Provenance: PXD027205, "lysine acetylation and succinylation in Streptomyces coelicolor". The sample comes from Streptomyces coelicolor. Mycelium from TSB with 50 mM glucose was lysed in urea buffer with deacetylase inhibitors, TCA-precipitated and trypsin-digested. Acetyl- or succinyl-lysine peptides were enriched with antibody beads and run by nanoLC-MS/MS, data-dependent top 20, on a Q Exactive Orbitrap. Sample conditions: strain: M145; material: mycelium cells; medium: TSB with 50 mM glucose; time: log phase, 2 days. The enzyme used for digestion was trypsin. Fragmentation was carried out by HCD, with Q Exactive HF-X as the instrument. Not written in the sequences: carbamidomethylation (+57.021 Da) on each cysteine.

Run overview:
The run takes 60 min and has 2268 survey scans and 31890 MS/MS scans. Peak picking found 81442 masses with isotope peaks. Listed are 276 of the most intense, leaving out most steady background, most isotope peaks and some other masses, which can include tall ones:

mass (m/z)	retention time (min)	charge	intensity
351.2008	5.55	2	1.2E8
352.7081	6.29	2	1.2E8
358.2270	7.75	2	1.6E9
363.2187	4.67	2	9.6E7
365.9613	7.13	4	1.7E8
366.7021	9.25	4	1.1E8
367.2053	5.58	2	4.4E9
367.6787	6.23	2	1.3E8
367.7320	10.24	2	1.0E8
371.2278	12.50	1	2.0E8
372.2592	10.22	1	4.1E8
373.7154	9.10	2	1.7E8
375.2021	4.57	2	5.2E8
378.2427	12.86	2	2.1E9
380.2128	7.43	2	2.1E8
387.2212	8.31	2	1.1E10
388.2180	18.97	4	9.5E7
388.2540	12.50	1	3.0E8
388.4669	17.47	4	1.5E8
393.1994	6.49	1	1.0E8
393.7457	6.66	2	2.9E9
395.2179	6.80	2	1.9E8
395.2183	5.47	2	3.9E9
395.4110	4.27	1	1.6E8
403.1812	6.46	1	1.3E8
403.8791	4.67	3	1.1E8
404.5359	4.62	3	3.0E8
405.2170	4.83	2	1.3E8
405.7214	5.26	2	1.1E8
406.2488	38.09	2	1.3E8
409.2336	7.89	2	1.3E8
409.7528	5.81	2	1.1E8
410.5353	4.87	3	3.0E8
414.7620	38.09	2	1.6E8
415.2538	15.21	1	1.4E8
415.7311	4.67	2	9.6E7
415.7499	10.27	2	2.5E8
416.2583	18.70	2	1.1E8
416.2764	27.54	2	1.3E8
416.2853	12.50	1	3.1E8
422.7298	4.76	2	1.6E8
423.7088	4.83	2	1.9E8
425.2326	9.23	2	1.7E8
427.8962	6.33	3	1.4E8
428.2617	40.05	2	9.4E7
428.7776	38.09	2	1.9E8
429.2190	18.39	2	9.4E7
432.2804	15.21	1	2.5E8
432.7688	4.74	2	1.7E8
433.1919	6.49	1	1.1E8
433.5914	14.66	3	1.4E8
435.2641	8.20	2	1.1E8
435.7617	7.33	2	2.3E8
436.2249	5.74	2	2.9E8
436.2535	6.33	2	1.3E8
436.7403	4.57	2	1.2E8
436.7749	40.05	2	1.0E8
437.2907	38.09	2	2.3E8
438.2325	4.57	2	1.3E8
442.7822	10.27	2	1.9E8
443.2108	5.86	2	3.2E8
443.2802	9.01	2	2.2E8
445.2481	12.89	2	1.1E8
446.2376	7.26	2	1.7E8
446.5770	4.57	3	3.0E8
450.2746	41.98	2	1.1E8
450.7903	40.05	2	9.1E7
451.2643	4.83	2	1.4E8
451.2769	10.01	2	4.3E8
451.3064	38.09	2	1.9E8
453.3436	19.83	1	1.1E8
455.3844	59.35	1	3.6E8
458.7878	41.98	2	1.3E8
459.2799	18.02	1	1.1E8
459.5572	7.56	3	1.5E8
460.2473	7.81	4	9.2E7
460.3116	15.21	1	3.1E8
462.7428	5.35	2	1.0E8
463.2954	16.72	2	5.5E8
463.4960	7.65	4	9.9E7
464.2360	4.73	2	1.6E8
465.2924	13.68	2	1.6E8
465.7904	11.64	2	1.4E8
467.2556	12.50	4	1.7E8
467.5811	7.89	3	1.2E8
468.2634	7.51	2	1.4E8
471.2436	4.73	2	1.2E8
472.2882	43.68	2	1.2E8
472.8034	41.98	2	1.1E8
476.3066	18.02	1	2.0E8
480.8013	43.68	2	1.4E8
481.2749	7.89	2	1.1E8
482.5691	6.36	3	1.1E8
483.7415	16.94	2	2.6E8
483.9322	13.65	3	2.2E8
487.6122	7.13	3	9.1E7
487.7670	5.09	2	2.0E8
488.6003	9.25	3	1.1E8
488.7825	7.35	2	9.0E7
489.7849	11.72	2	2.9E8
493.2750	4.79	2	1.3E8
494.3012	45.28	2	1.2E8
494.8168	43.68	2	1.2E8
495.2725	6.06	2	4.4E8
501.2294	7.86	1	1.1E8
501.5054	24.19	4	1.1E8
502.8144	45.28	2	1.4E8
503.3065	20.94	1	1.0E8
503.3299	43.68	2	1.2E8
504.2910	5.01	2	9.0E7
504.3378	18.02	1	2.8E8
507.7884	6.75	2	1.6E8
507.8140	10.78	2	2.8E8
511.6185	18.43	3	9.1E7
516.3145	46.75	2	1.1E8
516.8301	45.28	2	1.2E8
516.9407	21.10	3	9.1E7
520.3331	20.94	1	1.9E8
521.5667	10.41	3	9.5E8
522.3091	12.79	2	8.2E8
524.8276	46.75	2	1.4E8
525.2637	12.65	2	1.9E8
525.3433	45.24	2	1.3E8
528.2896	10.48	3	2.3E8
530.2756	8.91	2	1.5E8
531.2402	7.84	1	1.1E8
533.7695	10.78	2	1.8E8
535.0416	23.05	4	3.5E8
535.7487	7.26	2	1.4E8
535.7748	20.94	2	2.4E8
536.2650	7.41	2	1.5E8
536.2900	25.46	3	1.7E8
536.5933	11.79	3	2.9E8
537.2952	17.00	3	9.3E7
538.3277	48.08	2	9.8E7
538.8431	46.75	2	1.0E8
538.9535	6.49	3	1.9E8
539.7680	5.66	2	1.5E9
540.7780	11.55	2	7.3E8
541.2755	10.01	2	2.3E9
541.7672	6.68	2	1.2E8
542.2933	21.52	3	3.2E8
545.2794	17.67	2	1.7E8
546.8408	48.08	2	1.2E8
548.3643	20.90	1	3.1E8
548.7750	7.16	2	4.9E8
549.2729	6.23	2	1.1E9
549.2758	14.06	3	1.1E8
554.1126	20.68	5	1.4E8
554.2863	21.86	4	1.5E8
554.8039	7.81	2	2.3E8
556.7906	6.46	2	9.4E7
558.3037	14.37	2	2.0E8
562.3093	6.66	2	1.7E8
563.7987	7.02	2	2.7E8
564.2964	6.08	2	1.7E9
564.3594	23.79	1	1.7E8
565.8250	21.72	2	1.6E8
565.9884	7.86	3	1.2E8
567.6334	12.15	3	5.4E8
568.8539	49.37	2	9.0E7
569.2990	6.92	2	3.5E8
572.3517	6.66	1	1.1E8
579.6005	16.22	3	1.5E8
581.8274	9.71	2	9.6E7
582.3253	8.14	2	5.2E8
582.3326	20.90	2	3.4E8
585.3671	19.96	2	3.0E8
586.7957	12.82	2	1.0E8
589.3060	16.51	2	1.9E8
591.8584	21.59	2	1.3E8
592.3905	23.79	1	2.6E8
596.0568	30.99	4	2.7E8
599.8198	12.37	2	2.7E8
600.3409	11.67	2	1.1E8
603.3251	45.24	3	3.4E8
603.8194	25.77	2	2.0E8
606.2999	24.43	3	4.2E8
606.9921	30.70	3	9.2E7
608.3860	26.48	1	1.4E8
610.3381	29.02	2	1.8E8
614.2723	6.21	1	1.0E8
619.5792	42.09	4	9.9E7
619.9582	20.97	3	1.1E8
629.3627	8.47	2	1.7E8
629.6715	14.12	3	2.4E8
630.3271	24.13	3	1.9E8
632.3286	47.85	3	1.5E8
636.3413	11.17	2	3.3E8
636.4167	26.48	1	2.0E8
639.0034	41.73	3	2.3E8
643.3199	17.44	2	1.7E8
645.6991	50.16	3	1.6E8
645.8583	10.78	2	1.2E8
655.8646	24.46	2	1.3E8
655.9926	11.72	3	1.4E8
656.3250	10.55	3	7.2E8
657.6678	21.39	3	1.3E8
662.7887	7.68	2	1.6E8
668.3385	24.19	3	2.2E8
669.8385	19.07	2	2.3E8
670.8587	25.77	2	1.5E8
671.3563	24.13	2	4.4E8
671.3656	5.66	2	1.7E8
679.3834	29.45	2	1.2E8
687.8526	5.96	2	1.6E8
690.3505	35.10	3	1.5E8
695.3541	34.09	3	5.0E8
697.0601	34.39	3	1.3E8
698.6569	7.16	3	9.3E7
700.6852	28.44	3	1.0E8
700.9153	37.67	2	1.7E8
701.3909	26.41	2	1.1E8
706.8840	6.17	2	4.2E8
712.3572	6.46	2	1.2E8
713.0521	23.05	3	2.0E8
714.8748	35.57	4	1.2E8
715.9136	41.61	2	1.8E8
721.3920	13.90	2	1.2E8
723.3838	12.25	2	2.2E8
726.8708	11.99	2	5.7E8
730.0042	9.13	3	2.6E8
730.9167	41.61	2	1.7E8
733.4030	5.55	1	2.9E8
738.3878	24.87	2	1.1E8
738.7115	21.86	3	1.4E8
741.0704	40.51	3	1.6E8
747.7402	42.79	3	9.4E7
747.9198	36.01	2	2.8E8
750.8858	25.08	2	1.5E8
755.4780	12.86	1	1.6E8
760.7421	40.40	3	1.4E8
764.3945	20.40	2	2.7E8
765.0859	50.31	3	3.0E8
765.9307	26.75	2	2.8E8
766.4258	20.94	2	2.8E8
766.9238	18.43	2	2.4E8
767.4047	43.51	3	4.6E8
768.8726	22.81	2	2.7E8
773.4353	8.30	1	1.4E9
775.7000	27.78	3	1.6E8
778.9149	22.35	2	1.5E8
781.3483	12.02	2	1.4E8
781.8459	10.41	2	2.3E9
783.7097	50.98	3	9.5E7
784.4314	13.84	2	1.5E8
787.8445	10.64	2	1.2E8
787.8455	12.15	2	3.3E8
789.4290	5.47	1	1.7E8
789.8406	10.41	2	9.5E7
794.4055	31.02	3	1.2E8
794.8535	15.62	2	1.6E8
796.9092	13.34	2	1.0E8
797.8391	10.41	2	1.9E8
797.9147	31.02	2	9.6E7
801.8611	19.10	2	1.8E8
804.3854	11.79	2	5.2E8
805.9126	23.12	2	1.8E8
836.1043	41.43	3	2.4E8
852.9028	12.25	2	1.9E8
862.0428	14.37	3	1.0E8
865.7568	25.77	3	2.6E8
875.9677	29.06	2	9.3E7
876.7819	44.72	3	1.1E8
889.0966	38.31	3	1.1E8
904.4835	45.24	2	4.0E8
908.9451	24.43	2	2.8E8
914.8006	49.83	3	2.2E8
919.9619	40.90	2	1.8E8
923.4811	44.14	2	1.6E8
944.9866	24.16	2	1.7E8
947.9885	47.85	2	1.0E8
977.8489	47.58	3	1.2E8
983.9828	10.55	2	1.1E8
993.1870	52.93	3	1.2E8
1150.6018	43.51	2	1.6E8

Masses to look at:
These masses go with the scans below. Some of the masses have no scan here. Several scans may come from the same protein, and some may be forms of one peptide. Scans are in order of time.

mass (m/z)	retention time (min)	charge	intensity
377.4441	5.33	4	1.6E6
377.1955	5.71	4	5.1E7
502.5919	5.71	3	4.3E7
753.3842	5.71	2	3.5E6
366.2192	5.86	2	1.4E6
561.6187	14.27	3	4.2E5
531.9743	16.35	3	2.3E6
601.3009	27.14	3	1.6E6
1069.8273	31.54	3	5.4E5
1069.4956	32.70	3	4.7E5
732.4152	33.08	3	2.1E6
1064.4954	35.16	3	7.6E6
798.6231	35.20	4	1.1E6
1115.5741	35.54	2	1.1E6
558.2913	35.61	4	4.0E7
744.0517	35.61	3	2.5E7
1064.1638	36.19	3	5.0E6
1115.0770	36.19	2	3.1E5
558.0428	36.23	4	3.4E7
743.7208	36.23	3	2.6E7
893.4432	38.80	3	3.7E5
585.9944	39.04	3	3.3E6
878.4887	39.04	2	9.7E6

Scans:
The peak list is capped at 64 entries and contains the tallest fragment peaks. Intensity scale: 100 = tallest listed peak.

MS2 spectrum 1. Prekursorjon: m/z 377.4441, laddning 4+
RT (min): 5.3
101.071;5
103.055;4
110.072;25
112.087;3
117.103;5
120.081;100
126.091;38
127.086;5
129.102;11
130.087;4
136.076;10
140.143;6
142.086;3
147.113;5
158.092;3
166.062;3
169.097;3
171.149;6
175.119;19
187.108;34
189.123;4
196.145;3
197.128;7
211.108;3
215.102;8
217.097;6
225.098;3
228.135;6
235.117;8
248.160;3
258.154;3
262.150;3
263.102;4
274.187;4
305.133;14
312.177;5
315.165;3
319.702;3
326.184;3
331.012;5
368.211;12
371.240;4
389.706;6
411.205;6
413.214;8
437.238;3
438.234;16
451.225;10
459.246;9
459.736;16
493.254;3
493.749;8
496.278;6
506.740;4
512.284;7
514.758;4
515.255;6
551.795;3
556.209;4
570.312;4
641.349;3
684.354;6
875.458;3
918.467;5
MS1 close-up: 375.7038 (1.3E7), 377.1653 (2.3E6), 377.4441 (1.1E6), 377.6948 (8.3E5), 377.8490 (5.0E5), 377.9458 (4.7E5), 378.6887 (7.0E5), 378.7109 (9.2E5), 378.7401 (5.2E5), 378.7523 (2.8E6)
Annotated peaks: 120.081 imm F; 110.072 imm H; 175.119 y1; 459.736 y7++; 451.225 y7-NH3++; 515.255 y8-NH3++; 684.354 y5; 411.205 y6++; 101.071 imm Q; 918.467 y7; 263.102 b2; 570.312 y4; 514.758 y8-H2O++; 262.150 y2; 112.087 imm R-NH3; 158.092 y1-NH3
Call: FDVVQPHNHK[Carbamyl]SR
ID confidence: good, 85%
Protein: L-glutamate gamma-semialdehyde dehydrogenase (SCO5520, Q8CJR1)

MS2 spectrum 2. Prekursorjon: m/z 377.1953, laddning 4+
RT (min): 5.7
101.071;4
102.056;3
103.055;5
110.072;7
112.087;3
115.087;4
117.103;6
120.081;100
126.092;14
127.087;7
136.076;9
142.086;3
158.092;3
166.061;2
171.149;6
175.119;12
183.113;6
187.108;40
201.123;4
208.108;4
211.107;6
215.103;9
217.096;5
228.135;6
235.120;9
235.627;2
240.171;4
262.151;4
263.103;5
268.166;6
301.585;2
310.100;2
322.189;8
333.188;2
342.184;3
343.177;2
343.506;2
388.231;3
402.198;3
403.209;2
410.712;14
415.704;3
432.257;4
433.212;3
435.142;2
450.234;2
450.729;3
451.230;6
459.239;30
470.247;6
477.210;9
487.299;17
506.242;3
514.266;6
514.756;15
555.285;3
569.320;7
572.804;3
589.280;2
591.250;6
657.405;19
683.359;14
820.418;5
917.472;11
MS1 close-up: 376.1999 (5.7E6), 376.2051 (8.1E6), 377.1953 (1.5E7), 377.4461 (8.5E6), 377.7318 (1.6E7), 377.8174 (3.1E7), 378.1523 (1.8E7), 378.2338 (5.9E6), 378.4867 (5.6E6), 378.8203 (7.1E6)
Compared with scan 1, the neutral mass is about 1.00 Da lighter. Shared peaks include that scan's b2, y1 and y2. Shifted by that mass, divided by the ion's charge: that scan's y4 to 569.320, y5 to 683.359, y6++ to 410.712, y7 to 917.472, y7++ to 459.239.
Annotated peaks: 120.081 imm F; 187.108 int. DV-CO; 459.239 y7++; 514.756 y8-NH3++; 410.712 y6++; 126.092 imm K(ac)-NH3; 683.359 y5; 175.119 y1; 917.472 y7; 215.103 int. DV; 235.120 int. PH; 110.072 imm H; 569.320 y4; 228.135 int. VQ; 514.266 y8-H2O++; 820.418 y6; 263.103 b2; 262.151 y2; 432.257 y3; 101.071 imm Q; 112.087 imm R-NH3; 402.198 y6-NH3++; 450.729 y7-NH3++; 572.804 y9++; 158.092 y1-NH3; 342.184 y5++; 450.234 y7-H2O++
Call: FDVVQPHNHK[Acetyl]SR
ID confidence: firm, 99%
Protein: L-glutamate gamma-semialdehyde dehydrogenase (SCO5520, Q8CJR1)

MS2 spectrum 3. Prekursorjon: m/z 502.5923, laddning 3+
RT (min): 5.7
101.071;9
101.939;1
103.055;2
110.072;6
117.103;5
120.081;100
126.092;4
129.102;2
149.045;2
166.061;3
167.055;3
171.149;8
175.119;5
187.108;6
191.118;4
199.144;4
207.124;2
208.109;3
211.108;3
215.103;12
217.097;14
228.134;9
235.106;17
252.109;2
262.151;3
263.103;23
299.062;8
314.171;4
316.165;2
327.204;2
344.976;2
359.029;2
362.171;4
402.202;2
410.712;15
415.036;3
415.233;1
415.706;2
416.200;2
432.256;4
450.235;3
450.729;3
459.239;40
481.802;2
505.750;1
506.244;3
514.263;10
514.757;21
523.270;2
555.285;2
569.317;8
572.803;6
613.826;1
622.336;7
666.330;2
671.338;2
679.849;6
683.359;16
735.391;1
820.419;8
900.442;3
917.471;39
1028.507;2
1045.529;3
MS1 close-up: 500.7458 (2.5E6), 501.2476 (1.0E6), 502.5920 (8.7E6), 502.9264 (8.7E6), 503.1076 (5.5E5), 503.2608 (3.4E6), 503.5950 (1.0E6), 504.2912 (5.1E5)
The same neutral mass as scan 2, in a different charge state and at about the same time. Recurring here: that scan's y3, y4, y5, y6, y6++, y7, y7++ and y9++.
Annotated peaks: 120.081 imm F; 459.239 y7++; 917.471 y7; 263.103 b2; 514.757 y8-NH3++; 235.106 a2; 683.359 y5; 410.712 y6++; 215.103 int. DV; 514.263 y8-H2O++; 101.071 imm Q; 228.134 int. VQ; 569.317 y4; 171.149 int. VV-CO; 820.419 y6; 622.336 y10++; 572.803 y9++; 187.108 int. DV-CO; 679.849 y11++; 110.072 imm H; 175.119 y1; 314.171 int. DVV; 432.256 y3; 362.171 b3; 126.092 imm K(ac)-NH3; 199.144 int. VV; 900.442 y7-NH3; 262.151 y2; 450.729 y7-NH3++; 450.235 y7-H2O++; 1045.529 y8; 1028.507 y8-NH3; 327.204 int. VVQ; 666.330 b11++; 671.338 y11-NH3++; 402.202 y6-NH3++; 523.270 y8++; 252.109 int. HN; 613.826 y10-NH3++; 415.233 y3-NH3
Call: FDVVQPHNHK[Acetyl]SR
ID confidence: firm, 99%
Protein: L-glutamate gamma-semialdehyde dehydrogenase (SCO5520, Q8CJR1)

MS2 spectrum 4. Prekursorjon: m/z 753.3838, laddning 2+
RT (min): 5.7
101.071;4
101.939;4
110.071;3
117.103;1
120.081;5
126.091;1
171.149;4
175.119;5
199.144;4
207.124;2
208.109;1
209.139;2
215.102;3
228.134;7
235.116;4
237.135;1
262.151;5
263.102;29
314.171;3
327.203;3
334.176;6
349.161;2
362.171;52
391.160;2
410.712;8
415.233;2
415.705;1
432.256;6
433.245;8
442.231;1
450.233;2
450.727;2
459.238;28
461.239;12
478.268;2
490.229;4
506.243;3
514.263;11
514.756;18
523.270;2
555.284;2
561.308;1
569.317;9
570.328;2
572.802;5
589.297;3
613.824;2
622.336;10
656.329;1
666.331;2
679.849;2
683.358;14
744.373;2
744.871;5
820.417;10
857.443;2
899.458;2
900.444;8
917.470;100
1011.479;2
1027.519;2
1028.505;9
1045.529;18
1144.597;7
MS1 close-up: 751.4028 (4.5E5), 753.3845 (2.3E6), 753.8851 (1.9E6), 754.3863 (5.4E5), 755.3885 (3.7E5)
Same neutral mass as scan 2, in a different charge state and at about the same time. Shared peaks include scan 2's y3, y4, y5, y6, y6++, y7, y7++ and y9++.
Annotated peaks: 917.470 y7; 362.171 b3; 263.102 b2; 459.238 y7++; 514.756 y8-NH3++; 1045.529 y8; 683.358 y5; 461.239 b4; 514.263 y8-H2O++; 622.336 y10++; 820.417 y6; 569.317 y4; 1028.505 y8-NH3; 900.444 y7-NH3; 433.245 a4; 410.712 y6++; 228.134 int. VQ; 1144.597 y9; 432.256 y3; 334.176 a3; 744.871 prec-NH3++; 120.081 imm F; 175.119 y1; 572.802 y9++; 262.151 y2; 171.149 int. VV-CO; 101.071 imm Q; 199.144 int. VV; 314.171 int. DVV; 327.203 int. VVQ; 589.297 b5; 110.071 imm H; 215.102 int. DV; 1027.519 y8-H2O; 450.727 y7-NH3++; 613.824 y10-NH3++; 899.458 y7-H2O; 679.849 y11++; 415.233 y3-NH3; 666.331 b11++; 523.270 y8++; 450.233 y7-H2O++; 744.373 prec-H2O++; 349.161 int. PHN; 442.231 int. DVVQ; 656.329 int. PHNHK[Acetyl]; 126.091 imm K(ac)-NH3
Call: FDVVQPHNHK[Acetyl]SR
ID confidence: firm, 99%
Protein: L-glutamate gamma-semialdehyde dehydrogenase (SCO5520, Q8CJR1)

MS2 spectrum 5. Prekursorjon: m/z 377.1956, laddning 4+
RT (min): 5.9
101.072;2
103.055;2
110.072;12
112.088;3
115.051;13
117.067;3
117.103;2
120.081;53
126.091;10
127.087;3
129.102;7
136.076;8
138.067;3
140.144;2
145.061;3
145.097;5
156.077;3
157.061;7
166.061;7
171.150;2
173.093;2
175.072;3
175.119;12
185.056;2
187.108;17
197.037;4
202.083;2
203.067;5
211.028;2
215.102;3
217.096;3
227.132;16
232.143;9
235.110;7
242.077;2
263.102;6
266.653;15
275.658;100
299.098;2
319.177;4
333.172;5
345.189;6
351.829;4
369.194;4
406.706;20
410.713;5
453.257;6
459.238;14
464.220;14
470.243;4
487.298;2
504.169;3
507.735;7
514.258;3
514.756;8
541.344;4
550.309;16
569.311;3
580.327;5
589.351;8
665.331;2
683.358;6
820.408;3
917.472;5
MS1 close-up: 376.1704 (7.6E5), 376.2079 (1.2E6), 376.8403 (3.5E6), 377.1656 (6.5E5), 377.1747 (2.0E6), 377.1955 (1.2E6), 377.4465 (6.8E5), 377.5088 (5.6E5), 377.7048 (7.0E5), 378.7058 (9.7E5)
The same neutral mass as scan 4, at another charge and at about the same time. The peaks in common include that scan's b2, y1, y4, y5, y6, y6++, y7 and y7++.
Annotated peaks: 120.081 imm F; 459.238 y7++; 110.072 imm H; 175.119 y1; 126.091 imm K(ac)-NH3; 514.756 y8-NH3++; 235.110 a2; 683.358 y5; 263.102 b2; 333.172 y5-H2O++; 410.713 y6++; 917.472 y7; 112.088 imm R-NH3; 514.258 y8-H2O++; 569.311 y4; 820.408 y6; 101.072 imm Q
Call: FDVVQPHNHK[Acetyl]SR
ID confidence: firm, 99%
Protein: L-glutamate gamma-semialdehyde dehydrogenase (SCO5520, Q8CJR1)

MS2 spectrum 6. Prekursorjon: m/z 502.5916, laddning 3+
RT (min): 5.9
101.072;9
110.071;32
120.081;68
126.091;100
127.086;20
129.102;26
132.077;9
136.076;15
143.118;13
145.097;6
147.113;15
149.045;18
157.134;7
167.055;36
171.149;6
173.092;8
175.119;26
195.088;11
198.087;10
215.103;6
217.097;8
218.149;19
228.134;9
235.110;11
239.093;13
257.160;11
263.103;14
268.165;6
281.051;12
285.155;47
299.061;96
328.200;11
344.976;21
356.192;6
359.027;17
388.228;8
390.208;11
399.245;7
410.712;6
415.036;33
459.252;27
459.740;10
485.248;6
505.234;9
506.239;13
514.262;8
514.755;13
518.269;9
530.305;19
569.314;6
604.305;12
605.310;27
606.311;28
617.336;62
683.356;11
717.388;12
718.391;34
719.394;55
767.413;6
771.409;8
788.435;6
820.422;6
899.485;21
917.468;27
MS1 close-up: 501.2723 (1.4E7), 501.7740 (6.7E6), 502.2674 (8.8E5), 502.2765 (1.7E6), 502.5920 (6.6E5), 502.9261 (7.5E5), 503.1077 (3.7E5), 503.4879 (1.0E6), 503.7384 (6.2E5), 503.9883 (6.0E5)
The same neutral mass as scan 4, in a different charge state and at about the same time. Recurring here: scan 4's b2, y1, y4, y5, y6, y6++ and y7.
Annotated peaks: 126.091 imm K(ac)-NH3; 120.081 imm F; 110.071 imm H; 917.468 y7; 175.119 y1; 263.103 b2; 514.755 y8-NH3++; 143.118 imm K(ac); 235.110 a2; 683.356 y5; 101.072 imm Q; 514.262 y8-H2O++; 820.422 y6; 569.314 y4; 410.712 y6++
Call: FDVVQPHNHK[Acetyl]SR
ID confidence: firm, 99%
Protein: L-glutamate gamma-semialdehyde dehydrogenase (SCO5520, Q8CJR1)

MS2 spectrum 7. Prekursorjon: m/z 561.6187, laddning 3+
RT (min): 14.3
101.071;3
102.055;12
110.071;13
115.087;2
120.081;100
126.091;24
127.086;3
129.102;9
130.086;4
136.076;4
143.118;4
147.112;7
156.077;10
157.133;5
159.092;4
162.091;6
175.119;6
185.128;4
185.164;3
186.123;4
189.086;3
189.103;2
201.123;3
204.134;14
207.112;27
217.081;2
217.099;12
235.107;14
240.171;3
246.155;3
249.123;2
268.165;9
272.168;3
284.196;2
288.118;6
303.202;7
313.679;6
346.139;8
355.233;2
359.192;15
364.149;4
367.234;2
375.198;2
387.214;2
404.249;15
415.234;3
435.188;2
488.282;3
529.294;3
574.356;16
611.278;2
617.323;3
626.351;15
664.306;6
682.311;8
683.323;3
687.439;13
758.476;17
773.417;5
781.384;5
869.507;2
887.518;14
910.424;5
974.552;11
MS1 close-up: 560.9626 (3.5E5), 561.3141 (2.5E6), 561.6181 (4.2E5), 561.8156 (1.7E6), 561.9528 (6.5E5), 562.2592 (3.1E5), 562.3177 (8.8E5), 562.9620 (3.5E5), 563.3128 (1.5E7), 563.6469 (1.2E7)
Annotated peaks: 120.081 imm F; 126.091 imm K(ac)-NH3; 359.192 y3; 626.351 y5; 110.071 imm H; 102.055 imm E; 129.102 y1-H2O; 682.311 b7; 147.112 y1; 664.306 b7-H2O; 313.679 y5++; 781.384 b8; 910.424 b9; 773.417 y6; 130.086 y1-NH3; 143.118 imm K(ac); 529.294 y4; 415.234 int. FPK[Acetyl]; 387.214 y6++; 611.278 b6
Call: LTHDGSAVEFPK[Acetyl]PDK
ID confidence: firm, 99%
Protein: Aspartate-semialdehyde dehydrogenase (asd, Q9L1Z5)

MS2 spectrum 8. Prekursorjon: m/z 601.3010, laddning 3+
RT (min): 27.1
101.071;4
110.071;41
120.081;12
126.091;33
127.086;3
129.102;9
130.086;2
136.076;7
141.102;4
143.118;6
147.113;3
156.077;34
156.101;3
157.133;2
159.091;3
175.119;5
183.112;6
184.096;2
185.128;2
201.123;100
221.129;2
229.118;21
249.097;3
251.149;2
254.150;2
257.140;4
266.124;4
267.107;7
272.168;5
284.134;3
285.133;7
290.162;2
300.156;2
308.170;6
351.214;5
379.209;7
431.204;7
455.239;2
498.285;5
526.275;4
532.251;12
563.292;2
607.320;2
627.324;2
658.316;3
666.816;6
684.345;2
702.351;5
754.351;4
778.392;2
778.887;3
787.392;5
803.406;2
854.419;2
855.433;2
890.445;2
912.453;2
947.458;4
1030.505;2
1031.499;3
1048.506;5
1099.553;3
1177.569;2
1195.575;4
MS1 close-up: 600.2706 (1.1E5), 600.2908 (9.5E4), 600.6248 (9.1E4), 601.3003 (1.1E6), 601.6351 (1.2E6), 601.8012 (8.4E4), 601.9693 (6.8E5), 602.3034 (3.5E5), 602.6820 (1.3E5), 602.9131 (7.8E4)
Annotated peaks: 201.123 a2; 110.071 imm H; 156.077 y1; 126.091 imm K(ac)-NH3; 229.118 b2; 120.081 imm F; 532.251 y4; 267.107 y2-NH3; 379.209 int. AGIH; 431.204 y3; 285.133 int. HF; 143.118 imm K(ac); 308.170 int. GIH; 666.816 y11++; 787.392 y14++; 1048.506 y9; 702.351 y5; 266.124 y2-H2O; 1195.575 y10; 947.458 y8; 101.071 imm Q; 257.140 int. HF-CO; 778.887 y14-H2O++ isotope; 284.134 y2; 157.133 int. LA-CO; 607.320 b6; 803.406 y6; 912.453 b9; 778.392 y14-H2O++; 300.156 b3; 855.433 b8; 684.345 y5-H2O; 1177.569 y10-H2O; 185.128 int. LA; 455.239 int. GIHF; 251.149 int. IH
Call: DLAGIHFTGSTK[Acetyl]TFQH
ID confidence: firm, 99%
Protein: L-glutamate gamma-semialdehyde dehydrogenase (SCO5520, Q8CJR1)

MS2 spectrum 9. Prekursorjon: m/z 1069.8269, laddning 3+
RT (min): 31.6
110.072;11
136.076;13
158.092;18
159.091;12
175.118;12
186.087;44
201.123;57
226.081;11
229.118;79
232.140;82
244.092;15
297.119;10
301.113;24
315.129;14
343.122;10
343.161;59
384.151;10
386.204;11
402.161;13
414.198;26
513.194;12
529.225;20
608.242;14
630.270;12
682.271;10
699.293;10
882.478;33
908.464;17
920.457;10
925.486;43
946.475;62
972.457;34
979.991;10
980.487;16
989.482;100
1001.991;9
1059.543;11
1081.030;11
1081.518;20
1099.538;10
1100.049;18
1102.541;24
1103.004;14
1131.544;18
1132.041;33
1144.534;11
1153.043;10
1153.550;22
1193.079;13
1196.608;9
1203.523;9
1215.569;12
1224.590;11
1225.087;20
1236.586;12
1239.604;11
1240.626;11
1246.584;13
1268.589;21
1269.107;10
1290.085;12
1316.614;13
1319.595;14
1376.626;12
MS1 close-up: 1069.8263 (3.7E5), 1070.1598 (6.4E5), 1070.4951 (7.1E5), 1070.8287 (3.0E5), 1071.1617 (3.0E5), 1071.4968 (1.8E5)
Annotated peaks: no assignments
Call: not identified

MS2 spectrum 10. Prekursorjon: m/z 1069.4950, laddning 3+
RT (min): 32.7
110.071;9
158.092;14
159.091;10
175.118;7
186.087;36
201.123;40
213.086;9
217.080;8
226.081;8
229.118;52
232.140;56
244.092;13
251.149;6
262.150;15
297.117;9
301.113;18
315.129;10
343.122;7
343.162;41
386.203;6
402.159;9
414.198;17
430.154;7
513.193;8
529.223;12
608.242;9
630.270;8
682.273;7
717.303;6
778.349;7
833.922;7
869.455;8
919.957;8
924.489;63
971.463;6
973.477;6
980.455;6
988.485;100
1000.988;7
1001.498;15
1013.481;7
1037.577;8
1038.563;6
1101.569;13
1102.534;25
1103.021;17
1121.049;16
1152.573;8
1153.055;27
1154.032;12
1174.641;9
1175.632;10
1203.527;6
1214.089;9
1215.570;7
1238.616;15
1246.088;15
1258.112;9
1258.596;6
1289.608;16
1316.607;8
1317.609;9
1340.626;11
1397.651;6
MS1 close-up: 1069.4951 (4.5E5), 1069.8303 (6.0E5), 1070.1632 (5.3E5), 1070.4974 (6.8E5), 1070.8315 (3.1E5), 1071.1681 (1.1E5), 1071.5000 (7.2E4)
Annotated peaks: 988.485 y8; 924.489 y8-CH4SO; 232.140 y2; 229.118 b2; 343.162 b3; 201.123 a2; 186.087 int. NA; 301.113 int. NAD; 414.198 b4; 1238.616 y10; 1001.498 y17++ isotope; 158.092 y1-NH3; 1101.569 y9; 244.092 int. EN; 529.223 b5; 315.129 int. ENA; 159.091 imm W; 608.242 y5; 110.071 imm H; 297.117 int. ENA-H2O; 402.159 int. NADT; 630.270 b6; 1037.577 y9-CH4SO; 226.081 int. EN-H2O; 217.080 int. DT; 778.349 y6; 430.154 int. ENAD; 1000.988 y17++; 175.118 y1; 251.149 int. IH; 717.303 b7; 971.463 y8-NH3; 386.203 a4
Call: VENADTSWTSDYTAGQEIHIPLK[Acetyl]NM[Oxidation]DGR
ID confidence: firm, 99%
Protein: Phosphoribosylformylglycinamidine synthase subunit PurQ (purQ, Q9RKK6)

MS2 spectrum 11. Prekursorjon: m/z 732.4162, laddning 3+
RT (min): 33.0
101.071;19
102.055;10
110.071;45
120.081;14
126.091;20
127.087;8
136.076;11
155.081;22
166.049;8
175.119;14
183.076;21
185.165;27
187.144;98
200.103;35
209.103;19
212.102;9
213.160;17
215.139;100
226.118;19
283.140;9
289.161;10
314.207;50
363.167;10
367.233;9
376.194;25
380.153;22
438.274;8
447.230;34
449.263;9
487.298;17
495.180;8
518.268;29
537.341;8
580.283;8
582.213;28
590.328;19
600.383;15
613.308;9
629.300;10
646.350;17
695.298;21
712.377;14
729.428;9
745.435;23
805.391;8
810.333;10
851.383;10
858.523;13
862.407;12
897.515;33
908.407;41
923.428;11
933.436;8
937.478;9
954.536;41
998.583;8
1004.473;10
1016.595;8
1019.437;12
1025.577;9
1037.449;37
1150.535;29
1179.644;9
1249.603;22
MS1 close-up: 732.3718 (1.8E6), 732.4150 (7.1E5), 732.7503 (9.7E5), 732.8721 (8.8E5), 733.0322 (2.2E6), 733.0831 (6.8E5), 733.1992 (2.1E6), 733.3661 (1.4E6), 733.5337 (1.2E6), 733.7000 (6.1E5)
Annotated peaks: 314.207 int. VLT; 110.071 imm H; 954.536 y10; 200.103 int. GAA; 897.515 y9; 745.435 b7; 126.091 imm K(ac)-NH3; 590.328 y13++; 209.103 b2; 226.118 int. PGA; 487.298 y5; 600.383 y6; 175.119 y1; 858.523 b8; 102.055 imm E; 212.102 int. GPG; 1179.644 y13; 1025.577 y11; 729.428 y7; 367.233 int. PK[Acetyl]V; 283.140 int. GPGA; 449.263 y9++; 438.274 int. PK[Acetyl]VA; 998.583 b10-H2O; 537.341 int. PK[Acetyl]VAV; 1016.595 b10
Call: AHPK[Acetyl]VAVLTGPGAGPAELGAALR
ID confidence: firm, 99%
Protein: Precorrin-6Y C5,15-methyltransferase (SCO1856, Q93RX0)

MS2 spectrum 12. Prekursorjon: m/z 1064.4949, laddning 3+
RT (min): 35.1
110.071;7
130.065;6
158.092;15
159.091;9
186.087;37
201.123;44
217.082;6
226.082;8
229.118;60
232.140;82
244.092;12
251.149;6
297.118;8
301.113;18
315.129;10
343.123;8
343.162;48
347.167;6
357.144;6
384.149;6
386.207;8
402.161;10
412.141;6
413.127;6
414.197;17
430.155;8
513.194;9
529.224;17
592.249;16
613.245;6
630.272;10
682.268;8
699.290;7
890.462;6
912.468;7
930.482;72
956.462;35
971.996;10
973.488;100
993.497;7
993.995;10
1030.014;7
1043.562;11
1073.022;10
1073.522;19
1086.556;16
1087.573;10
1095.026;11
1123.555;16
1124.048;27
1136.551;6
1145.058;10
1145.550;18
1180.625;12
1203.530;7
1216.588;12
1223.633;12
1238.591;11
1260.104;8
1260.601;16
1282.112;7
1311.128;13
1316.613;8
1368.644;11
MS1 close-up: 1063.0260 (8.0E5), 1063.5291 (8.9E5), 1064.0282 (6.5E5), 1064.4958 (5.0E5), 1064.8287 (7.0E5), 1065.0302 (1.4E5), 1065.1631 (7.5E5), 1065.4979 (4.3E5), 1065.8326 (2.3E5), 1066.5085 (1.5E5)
Annotated peaks: no assignments
Call: no peptide assigned

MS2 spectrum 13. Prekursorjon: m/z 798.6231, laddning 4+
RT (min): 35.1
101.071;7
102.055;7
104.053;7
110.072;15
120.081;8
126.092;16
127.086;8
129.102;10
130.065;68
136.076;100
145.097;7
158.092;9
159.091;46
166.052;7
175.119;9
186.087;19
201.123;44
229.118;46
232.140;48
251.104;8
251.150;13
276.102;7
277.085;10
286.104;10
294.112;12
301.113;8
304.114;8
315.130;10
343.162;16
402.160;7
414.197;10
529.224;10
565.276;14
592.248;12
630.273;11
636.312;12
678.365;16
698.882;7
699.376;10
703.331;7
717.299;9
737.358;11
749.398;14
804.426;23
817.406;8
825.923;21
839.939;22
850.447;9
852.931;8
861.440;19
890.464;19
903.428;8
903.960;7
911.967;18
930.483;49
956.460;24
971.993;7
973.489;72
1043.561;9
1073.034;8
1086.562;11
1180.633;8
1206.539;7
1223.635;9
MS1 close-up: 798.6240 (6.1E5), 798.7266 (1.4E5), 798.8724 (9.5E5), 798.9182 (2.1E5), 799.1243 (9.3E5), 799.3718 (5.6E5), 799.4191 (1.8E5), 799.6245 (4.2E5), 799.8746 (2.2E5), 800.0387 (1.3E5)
Annotated peaks: no assignments
Call: none found

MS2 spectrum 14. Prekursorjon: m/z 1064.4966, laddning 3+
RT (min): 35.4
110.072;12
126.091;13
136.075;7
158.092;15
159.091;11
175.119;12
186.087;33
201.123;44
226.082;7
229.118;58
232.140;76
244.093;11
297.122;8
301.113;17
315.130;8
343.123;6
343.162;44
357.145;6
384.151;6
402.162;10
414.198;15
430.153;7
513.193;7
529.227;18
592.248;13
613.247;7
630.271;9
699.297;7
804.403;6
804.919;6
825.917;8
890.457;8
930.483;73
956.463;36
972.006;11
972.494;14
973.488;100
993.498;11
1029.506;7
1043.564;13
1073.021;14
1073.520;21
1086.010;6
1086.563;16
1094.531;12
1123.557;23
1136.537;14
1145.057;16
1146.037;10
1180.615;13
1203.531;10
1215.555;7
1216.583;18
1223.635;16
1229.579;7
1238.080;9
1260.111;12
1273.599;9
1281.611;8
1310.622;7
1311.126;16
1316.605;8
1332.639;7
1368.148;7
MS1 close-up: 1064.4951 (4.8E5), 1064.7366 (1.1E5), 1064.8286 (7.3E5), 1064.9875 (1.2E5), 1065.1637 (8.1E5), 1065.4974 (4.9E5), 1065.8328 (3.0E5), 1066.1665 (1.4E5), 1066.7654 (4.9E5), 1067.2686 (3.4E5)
Annotated peaks: 973.488 y8; 232.140 y2; 229.118 b2; 201.123 a2; 343.162 b3; 956.463 y8-NH3; 186.087 int. NA; 529.227 b5; 301.113 int. NAD; 1223.635 y10; 1086.563 y9; 1145.057 y20++; 158.092 y1-NH3; 414.198 b4; 1136.537 y20-NH3++; 592.248 y5; 110.072 imm H; 1094.531 y19++; 175.119 y1; 244.093 int. EN; 993.498 y17++; 159.091 imm W; 402.162 int. NADT; 630.271 b6; 1238.080 y21++; 315.130 int. ENA; 825.917 y14++; 297.122 int. ENA-H2O; 1281.611 y22++; 226.082 int. EN-H2O; 1229.579 y21-NH3++; 136.075 imm Y; 613.247 b6-NH3; 699.297 b7-H2O; 1086.010 y19-NH3++
Call: VENADTSWTSDYTAGQEIHIPLK[Carbamyl]NMDGR
ID confidence: tentative, 40%
Protein: Phosphoribosylformylglycinamidine synthase subunit PurQ (purQ, Q9RKK6), if the peptide is right

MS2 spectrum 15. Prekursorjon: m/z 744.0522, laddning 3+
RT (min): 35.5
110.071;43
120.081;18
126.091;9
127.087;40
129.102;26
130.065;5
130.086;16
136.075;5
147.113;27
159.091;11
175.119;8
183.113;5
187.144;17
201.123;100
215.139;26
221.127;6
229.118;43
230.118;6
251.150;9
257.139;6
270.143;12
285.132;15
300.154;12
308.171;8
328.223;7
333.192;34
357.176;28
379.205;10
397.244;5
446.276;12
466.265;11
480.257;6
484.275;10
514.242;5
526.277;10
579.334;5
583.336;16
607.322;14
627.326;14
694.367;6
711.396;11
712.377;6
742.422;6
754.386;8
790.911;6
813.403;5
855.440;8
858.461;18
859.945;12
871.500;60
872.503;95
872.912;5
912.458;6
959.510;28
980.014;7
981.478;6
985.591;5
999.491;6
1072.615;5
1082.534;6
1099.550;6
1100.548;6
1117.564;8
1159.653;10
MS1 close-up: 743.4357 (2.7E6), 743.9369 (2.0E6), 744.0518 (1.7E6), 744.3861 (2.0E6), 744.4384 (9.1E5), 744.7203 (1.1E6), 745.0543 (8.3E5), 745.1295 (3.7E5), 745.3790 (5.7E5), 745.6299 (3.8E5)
Annotated peaks: 201.123 a2; 229.118 b2; 110.071 imm H; 333.192 y2; 357.176 b4; 959.510 y7; 147.113 y1; 129.102 y1-H2O; 858.461 y6; 120.081 imm F; 583.336 y4; 130.086 y1-NH3; 285.132 int. HF; 607.322 b6; 300.154 b3; 446.276 y3; 159.091 imm W; 711.396 y5; 526.277 int. FQHL; 251.150 int. IH; 126.091 imm K(ac)-NH3; 308.171 int. GIH; 855.440 b8; 754.386 b7; 257.139 int. HF-CO; 1082.534 b11-H2O; 999.491 b10; 694.367 y5-NH3; 480.257 y7++; 981.478 b10-H2O; 1100.548 b11; 912.458 b9; 514.242 int. TFQH
Call: DLAGIHFTGSTK[Acetyl]TFQHLWK selected as M+1
ID confidence: firm, 99%
Protein: L-glutamate gamma-semialdehyde dehydrogenase (SCO5520, Q8CJR1)

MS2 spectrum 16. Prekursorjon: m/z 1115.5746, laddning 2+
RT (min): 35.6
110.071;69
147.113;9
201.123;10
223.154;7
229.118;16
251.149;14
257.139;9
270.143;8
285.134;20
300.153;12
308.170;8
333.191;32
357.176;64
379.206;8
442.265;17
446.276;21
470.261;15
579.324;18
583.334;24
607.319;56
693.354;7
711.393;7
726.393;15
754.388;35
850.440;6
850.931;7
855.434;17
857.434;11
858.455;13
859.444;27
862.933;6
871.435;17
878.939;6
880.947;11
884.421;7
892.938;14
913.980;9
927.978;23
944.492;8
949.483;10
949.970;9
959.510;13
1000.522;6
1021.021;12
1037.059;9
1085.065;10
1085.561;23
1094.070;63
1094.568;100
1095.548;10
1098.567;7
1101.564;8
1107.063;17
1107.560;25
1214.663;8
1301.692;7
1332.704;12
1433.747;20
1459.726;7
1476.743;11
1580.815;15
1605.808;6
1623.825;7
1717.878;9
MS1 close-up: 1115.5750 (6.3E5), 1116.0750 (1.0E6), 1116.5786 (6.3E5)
Relative to scan 8, the neutral mass is about 428.25 Da heavier. Recurring here: that scan's b2, b3, b6 and b8. Shifted by that mass, divided by the ion's charge: that scan's y10 to 1623.825 (y13 here), y11++ to 880.947 (y14++ here).
Annotated peaks: 110.071 imm H; 357.176 b4; 607.319 b6; 754.388 b7; 333.191 y2; 1107.560 prec-NH3++ isotope; 583.334 y4; 446.276 y3; 285.134 int. HF; 579.324 a6; 855.434 b8; 442.265 a5; 1107.063 prec-NH3++; 229.118 b2; 726.393 a7; 470.261 b5; 251.149 int. IH; 892.938 b16++; 858.455 y6; 959.510 y7; 300.153 b3; 880.947 y14++; 949.483 b17++; 201.123 a2; 257.139 int. HF-CO; 147.113 y1; 379.206 int. QHL; 308.170 int. GIH; 711.393 y5; 223.154 int. IH-CO; 1459.726 y12-NH3; 1623.825 y13; 884.421 b16-NH3++; 1605.808 y13-H2O
Call: DLAGIHFTGSTK[Carbamyl]TFQHLWK
ID confidence: good, 85%
Protein: L-glutamate gamma-semialdehyde dehydrogenase (SCO5520, Q8CJR1)

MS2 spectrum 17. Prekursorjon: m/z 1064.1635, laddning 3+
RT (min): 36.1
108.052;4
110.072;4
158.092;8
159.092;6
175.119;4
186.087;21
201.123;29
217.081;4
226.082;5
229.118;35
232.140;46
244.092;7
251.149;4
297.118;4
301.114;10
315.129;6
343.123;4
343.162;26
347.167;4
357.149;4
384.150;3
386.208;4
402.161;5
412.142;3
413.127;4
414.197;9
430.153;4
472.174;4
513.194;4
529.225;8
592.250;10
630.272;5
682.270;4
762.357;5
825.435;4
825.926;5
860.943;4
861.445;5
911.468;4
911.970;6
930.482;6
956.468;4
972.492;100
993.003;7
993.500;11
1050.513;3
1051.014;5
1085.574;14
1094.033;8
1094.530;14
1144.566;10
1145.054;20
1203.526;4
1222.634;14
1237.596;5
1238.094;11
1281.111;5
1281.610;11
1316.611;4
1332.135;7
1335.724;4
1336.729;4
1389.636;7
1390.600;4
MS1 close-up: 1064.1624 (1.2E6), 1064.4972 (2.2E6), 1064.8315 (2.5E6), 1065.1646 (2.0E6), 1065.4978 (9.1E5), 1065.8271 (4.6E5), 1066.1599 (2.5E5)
Compared with scan 10, this peptide measures about 15.99 Da lighter. Shared peaks include that scan's b2, b3, b4, b5, b6, y1 and y2. Moved by the same mass: scan 10's y5 to 592.250, y6 to 762.357, y8 to 972.492, y9 to 1085.574, y10 to 1222.634.
Annotated peaks: 972.492 y8; 232.140 y2; 229.118 b2; 201.123 a2; 343.162 b3; 186.087 int. NA; 1085.574 y9; 1094.530 y19++ isotope; 1222.634 y10; 1281.610 y22++ isotope; 993.500 y17++ isotope; 1238.094 y21++ isotope; 301.114 int. NAD; 592.250 y5; 414.197 b4; 158.092 y1-NH3; 1094.033 y19++; 529.225 b5; 244.092 int. EN; 993.003 y17++; 159.092 imm W; 911.970 y16++ isotope; 315.129 int. ENA; 1051.014 y18++ isotope; 1237.596 y21++; 861.445 y15++ isotope; 402.161 int. NADT; 226.082 int. EN-H2O; 762.357 y6; 630.272 b6; 1281.111 y22++; 110.072 imm H; 297.118 int. ENA-H2O; 911.468 y16++; 217.081 int. DT; 1336.729 y11 isotope; 347.167 y3; 175.119 y1; 1335.724 y11; 430.153 int. ENAD; 251.149 int. IH; 860.943 y15++; 1050.513 y18++
Call: VENADTSWTSDYTAGQEIHIPLK[Acetyl]NMDGR
ID confidence: firm, 99%
Protein: Phosphoribosylformylglycinamidine synthase subunit PurQ (purQ, Q9RKK6)

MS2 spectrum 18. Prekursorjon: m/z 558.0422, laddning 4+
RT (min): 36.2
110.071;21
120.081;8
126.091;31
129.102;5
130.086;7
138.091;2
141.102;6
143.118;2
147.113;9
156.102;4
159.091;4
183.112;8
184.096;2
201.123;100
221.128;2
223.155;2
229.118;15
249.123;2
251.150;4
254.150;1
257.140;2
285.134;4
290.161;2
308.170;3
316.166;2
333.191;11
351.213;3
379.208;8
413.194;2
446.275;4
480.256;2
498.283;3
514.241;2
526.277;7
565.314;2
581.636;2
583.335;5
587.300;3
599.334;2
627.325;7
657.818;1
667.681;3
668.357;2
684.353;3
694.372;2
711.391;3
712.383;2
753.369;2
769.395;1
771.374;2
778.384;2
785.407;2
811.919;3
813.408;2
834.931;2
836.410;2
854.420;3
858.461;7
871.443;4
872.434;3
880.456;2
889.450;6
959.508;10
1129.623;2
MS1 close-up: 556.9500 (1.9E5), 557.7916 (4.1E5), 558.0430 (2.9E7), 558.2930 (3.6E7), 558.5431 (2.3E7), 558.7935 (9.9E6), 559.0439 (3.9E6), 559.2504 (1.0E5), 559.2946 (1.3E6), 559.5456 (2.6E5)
Compared with scan 8, this peptide measures about 427.26 Da heavier. The peaks in common include that scan's b2. Shifted by that mass: that scan's y1 to 583.335 (y4 here), y2 to 711.391 (y5 here), y3 to 858.461 (y6 here), y4 to 959.508 (y7 here), y5 to 1129.623 (y8 here).
Annotated peaks: 201.123 a2; 126.091 imm K(ac)-NH3; 110.071 imm H; 229.118 b2; 333.191 y2; 959.508 y7; 147.113 y1; 120.081 imm F; 379.208 int. QHL; 130.086 y1-NH3; 858.461 y6; 526.277 int. FQHL; 583.335 y4; 129.102 y1-H2O; 159.091 imm W; 285.134 int. HF; 871.443 y14-H2O++; 446.275 y3; 251.150 int. IH; 587.300 y14+++; 711.391 y5; 308.170 int. GIH; 667.681 y17+++; 811.919 y13++; 221.128 int. FT-CO; 143.118 imm K(ac); 413.194 int. FQH; 480.256 y7++; 257.140 int. HF-CO; 565.314 y8++; 694.372 y5-NH3; 1129.623 y8; 880.456 y14++; 514.241 int. TFQH; 316.166 y2-NH3; 223.155 int. IH-CO; 249.123 int. FT
Call: DLAGIHFTGSTK[Acetyl]TFQHLWK
ID confidence: firm, 99%
Protein: L-glutamate gamma-semialdehyde dehydrogenase (SCO5520, Q8CJR1)

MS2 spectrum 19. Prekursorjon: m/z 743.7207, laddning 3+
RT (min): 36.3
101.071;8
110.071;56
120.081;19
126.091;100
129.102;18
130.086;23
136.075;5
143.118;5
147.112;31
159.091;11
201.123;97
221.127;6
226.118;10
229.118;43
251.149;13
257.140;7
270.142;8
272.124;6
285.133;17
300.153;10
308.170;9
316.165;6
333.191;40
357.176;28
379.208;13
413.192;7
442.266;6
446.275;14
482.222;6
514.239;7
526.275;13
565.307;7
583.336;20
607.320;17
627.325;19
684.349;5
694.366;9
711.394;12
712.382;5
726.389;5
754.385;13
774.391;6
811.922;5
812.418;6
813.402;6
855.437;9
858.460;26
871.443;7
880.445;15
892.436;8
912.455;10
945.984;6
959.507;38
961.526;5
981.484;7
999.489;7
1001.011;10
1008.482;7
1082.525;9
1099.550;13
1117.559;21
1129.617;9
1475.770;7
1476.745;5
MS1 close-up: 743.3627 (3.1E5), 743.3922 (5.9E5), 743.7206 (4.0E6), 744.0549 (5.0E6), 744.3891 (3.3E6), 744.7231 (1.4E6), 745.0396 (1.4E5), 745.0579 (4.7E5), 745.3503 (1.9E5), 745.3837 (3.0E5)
The same neutral mass as scan 18, at another charge and at about the same time. Shared peaks include that scan's y4, y5, y6, y7, y8, y8++, y13++ and y14++.
Annotated peaks: 126.091 imm K(ac)-NH3; 201.123 a2; 110.071 imm H; 229.118 b2; 333.191 y2; 959.507 y7; 147.112 y1; 357.176 b4; 858.460 y6; 130.086 y1-NH3; 583.336 y4; 120.081 imm F; 129.102 y1-H2O; 285.133 int. HF; 607.320 b6; 880.445 y14++; 446.275 y3; 251.149 int. IH; 379.208 int. QHL; 526.275 int. FQHL; 754.385 b7; 711.394 y5; 159.091 imm W; 300.153 b3; 1001.011 y17++; 912.455 b9; 1082.525 b11-H2O; 855.437 b8; 308.170 int. GIH; 1129.617 y8; 694.366 y5-NH3; 892.436 b16++; 101.071 imm Q; 999.489 b10; 981.484 b10-H2O; 871.443 y14-H2O++; 413.192 int. FQH; 514.239 int. TFQH; 1475.770 y12; 565.307 y8++; 257.140 int. HF-CO; 812.418 y13++ isotope; 316.165 y2-NH3; 143.118 imm K(ac); 726.389 a7; 811.922 y13++
Call: DLAGIHFTGSTK[Acetyl]TFQHLWK
ID confidence: firm, 99%
Protein: L-glutamate gamma-semialdehyde dehydrogenase (SCO5520, Q8CJR1)

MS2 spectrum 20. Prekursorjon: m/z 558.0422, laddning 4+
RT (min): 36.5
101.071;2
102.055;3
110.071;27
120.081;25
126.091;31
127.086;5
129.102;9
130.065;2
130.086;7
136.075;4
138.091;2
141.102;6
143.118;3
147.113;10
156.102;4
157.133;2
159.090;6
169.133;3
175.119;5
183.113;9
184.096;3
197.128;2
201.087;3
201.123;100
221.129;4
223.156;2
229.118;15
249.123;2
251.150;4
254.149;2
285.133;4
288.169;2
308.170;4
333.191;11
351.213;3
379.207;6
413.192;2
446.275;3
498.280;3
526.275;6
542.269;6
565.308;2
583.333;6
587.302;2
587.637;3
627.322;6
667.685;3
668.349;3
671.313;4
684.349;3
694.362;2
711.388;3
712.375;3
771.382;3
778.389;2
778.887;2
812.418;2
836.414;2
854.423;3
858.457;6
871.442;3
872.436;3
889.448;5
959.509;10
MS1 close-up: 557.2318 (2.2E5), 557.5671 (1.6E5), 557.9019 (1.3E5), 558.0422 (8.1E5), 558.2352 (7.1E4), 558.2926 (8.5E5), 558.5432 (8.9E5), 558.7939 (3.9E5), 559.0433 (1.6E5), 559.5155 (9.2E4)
The same precursor as scan 18 and at about the same time. The peaks in common include that scan's y3, y4, y5, y6, y7, y8++, y14+++ and y17+++.
Annotated peaks: 201.123 a2; 126.091 imm K(ac)-NH3; 110.071 imm H; 120.081 imm F; 229.118 b2; 333.191 y2; 147.113 y1; 959.509 y7; 129.102 y1-H2O; 130.086 y1-NH3; 583.333 y4; 379.207 int. QHL; 858.457 y6; 526.275 int. FQHL; 159.090 imm W; 251.150 int. IH; 285.133 int. HF; 308.170 int. GIH; 221.129 int. FT-CO; 143.118 imm K(ac); 711.388 y5; 446.275 y3; 667.685 y17+++; 871.442 y14-H2O++; 587.637 y14+++ isotope; 565.308 y8++; 694.362 y5-NH3; 223.156 int. IH-CO; 587.302 y14+++; 249.123 int. FT; 101.071 imm Q; 413.192 int. FQH
Call: DLAGIHFTGSTK[Acetyl]TFQHLWK
ID confidence: firm, 99%
Protein: L-glutamate gamma-semialdehyde dehydrogenase (SCO5520, Q8CJR1)

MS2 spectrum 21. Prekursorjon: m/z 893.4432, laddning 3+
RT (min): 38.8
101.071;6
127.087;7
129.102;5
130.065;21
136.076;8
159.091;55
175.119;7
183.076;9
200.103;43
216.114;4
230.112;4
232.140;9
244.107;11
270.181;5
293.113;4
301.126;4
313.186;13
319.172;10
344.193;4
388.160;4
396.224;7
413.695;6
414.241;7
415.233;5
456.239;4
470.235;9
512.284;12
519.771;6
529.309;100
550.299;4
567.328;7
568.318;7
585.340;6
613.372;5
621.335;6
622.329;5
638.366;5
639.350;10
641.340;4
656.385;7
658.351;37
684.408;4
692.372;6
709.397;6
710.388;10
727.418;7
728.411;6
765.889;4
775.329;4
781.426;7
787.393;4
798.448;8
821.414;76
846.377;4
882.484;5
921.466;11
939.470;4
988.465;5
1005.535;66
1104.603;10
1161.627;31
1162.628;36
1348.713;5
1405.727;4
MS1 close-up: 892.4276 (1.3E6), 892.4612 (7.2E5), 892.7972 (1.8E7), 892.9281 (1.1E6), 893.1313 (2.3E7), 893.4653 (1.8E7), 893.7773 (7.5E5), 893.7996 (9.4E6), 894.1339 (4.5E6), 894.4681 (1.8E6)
Annotated peaks: no assignments
Call: no confident match

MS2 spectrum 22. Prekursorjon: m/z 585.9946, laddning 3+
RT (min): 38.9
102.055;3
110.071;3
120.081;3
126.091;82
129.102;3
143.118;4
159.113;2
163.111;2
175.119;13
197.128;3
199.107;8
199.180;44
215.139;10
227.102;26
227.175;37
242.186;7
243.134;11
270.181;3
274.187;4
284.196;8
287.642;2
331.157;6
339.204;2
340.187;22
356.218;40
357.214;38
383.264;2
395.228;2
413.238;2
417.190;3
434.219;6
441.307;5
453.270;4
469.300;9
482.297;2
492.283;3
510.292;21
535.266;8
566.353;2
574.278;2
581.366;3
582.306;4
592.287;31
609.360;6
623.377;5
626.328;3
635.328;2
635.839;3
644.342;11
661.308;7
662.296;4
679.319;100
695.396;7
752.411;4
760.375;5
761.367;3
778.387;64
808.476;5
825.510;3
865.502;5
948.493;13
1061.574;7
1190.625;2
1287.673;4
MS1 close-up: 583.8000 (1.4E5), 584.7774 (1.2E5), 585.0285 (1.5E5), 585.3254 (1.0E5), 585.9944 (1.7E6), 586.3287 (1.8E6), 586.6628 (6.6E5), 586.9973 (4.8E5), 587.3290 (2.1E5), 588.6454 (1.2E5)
Annotated peaks: 679.319 y6; 126.091 imm K(ac)-NH3; 778.387 y7; 199.180 a2; 356.218 b3; 357.214 int. K[Acetyl]VS; 227.175 b2; 592.287 y5; 227.102 int. PE; 340.187 int. EIP; 510.292 int. PELK[Acetyl]; 175.119 y1; 948.493 y8; 243.134 int. LE; 644.342 y11++; 215.139 int. LE-CO; 469.300 b4; 199.107 int. PE-CO; 284.196 int. LK[Acetyl]; 535.266 y4; 695.396 b6; 242.186 int. K[Acetyl]V-CO; 661.308 y6-H2O; 1061.574 y9; 434.219 y3; 609.360 int. PELK[Acetyl]V; 331.157 y6-H2O++; 808.476 b7; 760.375 y7-H2O; 441.307 a4; 274.187 y2; 143.118 imm K(ac); 662.296 y6-NH3; 453.270 int. LEIP; 1287.673 y11; 761.367 y7-NH3; 417.190 y3-NH3; 270.181 int. K[Acetyl]V; 102.055 imm E; 395.228 int. ELK[Acetyl]-H2O; 413.238 int. ELK[Acetyl]; 383.264 int. LK[Acetyl]V; 635.328 y11-H2O++; 574.278 y5-H2O; 1190.625 y10; 287.642 y5-H2O++; 566.353 b5; 339.204 int. K[Acetyl]VS-H2O
Call: ILEIPELK[Acetyl]VSGTCVR
ID confidence: firm, 99%
Protein: Aspartate-semialdehyde dehydrogenase (asd, Q9L1Z5)

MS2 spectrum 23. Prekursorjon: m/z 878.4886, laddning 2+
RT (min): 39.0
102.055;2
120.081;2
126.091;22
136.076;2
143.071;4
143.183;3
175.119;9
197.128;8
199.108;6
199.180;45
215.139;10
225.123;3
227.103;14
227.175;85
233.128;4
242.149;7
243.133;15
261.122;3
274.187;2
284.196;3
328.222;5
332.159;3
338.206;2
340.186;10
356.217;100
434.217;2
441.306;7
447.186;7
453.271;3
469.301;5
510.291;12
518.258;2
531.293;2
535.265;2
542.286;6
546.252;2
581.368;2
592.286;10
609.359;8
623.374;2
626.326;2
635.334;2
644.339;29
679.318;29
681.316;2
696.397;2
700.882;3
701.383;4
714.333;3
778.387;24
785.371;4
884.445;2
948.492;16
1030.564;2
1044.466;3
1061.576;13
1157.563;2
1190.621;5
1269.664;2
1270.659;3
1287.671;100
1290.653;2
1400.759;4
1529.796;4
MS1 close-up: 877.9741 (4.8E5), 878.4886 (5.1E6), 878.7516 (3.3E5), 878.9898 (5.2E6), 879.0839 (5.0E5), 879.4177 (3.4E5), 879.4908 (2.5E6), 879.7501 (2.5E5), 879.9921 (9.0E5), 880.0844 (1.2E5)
The same neutral mass as scan 22, at another charge and at about the same time. Recurring here: scan 22's y5, y6, y7, y8, y9, y10, y11 and y11++.
Annotated peaks: 356.217 b3; 1287.671 y11; 227.175 b2; 199.180 a2; 644.339 y11++; 679.318 y6; 778.387 y7; 126.091 imm K(ac)-NH3; 948.492 y8; 243.133 int. LE; 227.103 int. PE; 1061.576 y9; 510.291 int. PELK[Acetyl]; 340.186 int. EIP; 215.139 int. LE-CO; 592.286 y5; 175.119 y1; 609.359 int. PELK[Acetyl]V; 441.306 a4; 199.108 int. PE-CO; 1190.621 y10; 328.222 a3; 469.301 b4; 1400.759 y12; 701.383 y12++ isotope; 1529.796 y13; 700.882 y12++; 284.196 int. LK[Acetyl]; 225.123 int. LE-H2O; 1270.659 y11-H2O isotope; 453.271 int. LEIP; 434.217 y3; 535.265 y4; 102.055 imm E; 531.293 y9++; 696.397 int. PELK[Acetyl]VS; 338.206 b3-H2O; 635.334 y11-H2O++; 1269.664 y11-H2O; 274.187 y2
Call: ILEIPELK[Acetyl]VSGTCVR
ID confidence: firm, 99%
Protein: Aspartate-semialdehyde dehydrogenase (asd, Q9L1Z5)

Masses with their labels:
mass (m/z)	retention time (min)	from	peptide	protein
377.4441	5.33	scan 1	FDVVQPHNHK[Carbamyl]SR	L-glutamate gamma-semialdehyde dehydrogenase (Q8CJR1)
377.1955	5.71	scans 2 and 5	FDVVQPHNHK[Acetyl]SR	L-glutamate gamma-semialdehyde dehydrogenase (Q8CJR1)
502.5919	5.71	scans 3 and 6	FDVVQPHNHK[Acetyl]SR	L-glutamate gamma-semialdehyde dehydrogenase (Q8CJR1)
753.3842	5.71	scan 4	FDVVQPHNHK[Acetyl]SR	L-glutamate gamma-semialdehyde dehydrogenase (Q8CJR1)
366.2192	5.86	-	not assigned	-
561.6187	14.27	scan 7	LTHDGSAVEFPK[Acetyl]PDK	asd
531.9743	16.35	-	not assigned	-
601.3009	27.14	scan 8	DLAGIHFTGSTK[Acetyl]TFQH	L-glutamate gamma-semialdehyde dehydrogenase (Q8CJR1)
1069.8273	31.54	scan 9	not assigned	-
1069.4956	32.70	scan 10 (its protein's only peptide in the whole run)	VENADTSWTSDYTAGQEIHIPLK[Acetyl]NM[Oxidation]DGR	purQ (rests on one peptide)
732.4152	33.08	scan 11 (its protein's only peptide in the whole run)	AHPK[Acetyl]VAVLTGPGAGPAELGAALR	Precorrin-6Y C5,15-methyltransferase (Q93RX0) (rests on one peptide)
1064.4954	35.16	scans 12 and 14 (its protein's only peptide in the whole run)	VENADTSWTSDYTAGQEIHIPLK[Carbamyl]NMDGR (only a guess)	purQ, if the peptide is right (rests on one peptide)
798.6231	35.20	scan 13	not assigned	-
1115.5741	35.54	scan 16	DLAGIHFTGSTK[Carbamyl]TFQHLWK	L-glutamate gamma-semialdehyde dehydrogenase (Q8CJR1)
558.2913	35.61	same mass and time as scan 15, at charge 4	DLAGIHFTGSTK[Acetyl]TFQHLWK selected as M+1	L-glutamate gamma-semialdehyde dehydrogenase (Q8CJR1)
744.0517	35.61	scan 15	DLAGIHFTGSTK[Acetyl]TFQHLWK selected as M+1	L-glutamate gamma-semialdehyde dehydrogenase (Q8CJR1)
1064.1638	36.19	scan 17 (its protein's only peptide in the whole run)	VENADTSWTSDYTAGQEIHIPLK[Acetyl]NMDGR	purQ (rests on one peptide)
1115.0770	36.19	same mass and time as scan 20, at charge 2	DLAGIHFTGSTK[Acetyl]TFQHLWK	L-glutamate gamma-semialdehyde dehydrogenase (Q8CJR1)
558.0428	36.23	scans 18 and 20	DLAGIHFTGSTK[Acetyl]TFQHLWK	L-glutamate gamma-semialdehyde dehydrogenase (Q8CJR1)
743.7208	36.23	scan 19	DLAGIHFTGSTK[Acetyl]TFQHLWK	L-glutamate gamma-semialdehyde dehydrogenase (Q8CJR1)
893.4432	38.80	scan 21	not assigned	-
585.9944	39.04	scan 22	ILEIPELK[Acetyl]VSGTCVR	asd
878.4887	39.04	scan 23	ILEIPELK[Acetyl]VSGTCVR	asd

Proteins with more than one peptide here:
- Scans 1, 2, 3, 4, 5, 6, 8, 15, 16, 18, 19 and 20: 3 peptides of L-glutamate gamma-semialdehyde dehydrogenase (SCO5520, Q8CJR1). These scans cover residues 58-69 and 258-276 of its 546 residues.
- Scans 7, 22 and 23: 2 peptides of Aspartate-semialdehyde dehydrogenase (asd, Q9L1Z5). These scans cover residues 177-191 and 228-242 of its 340 residues.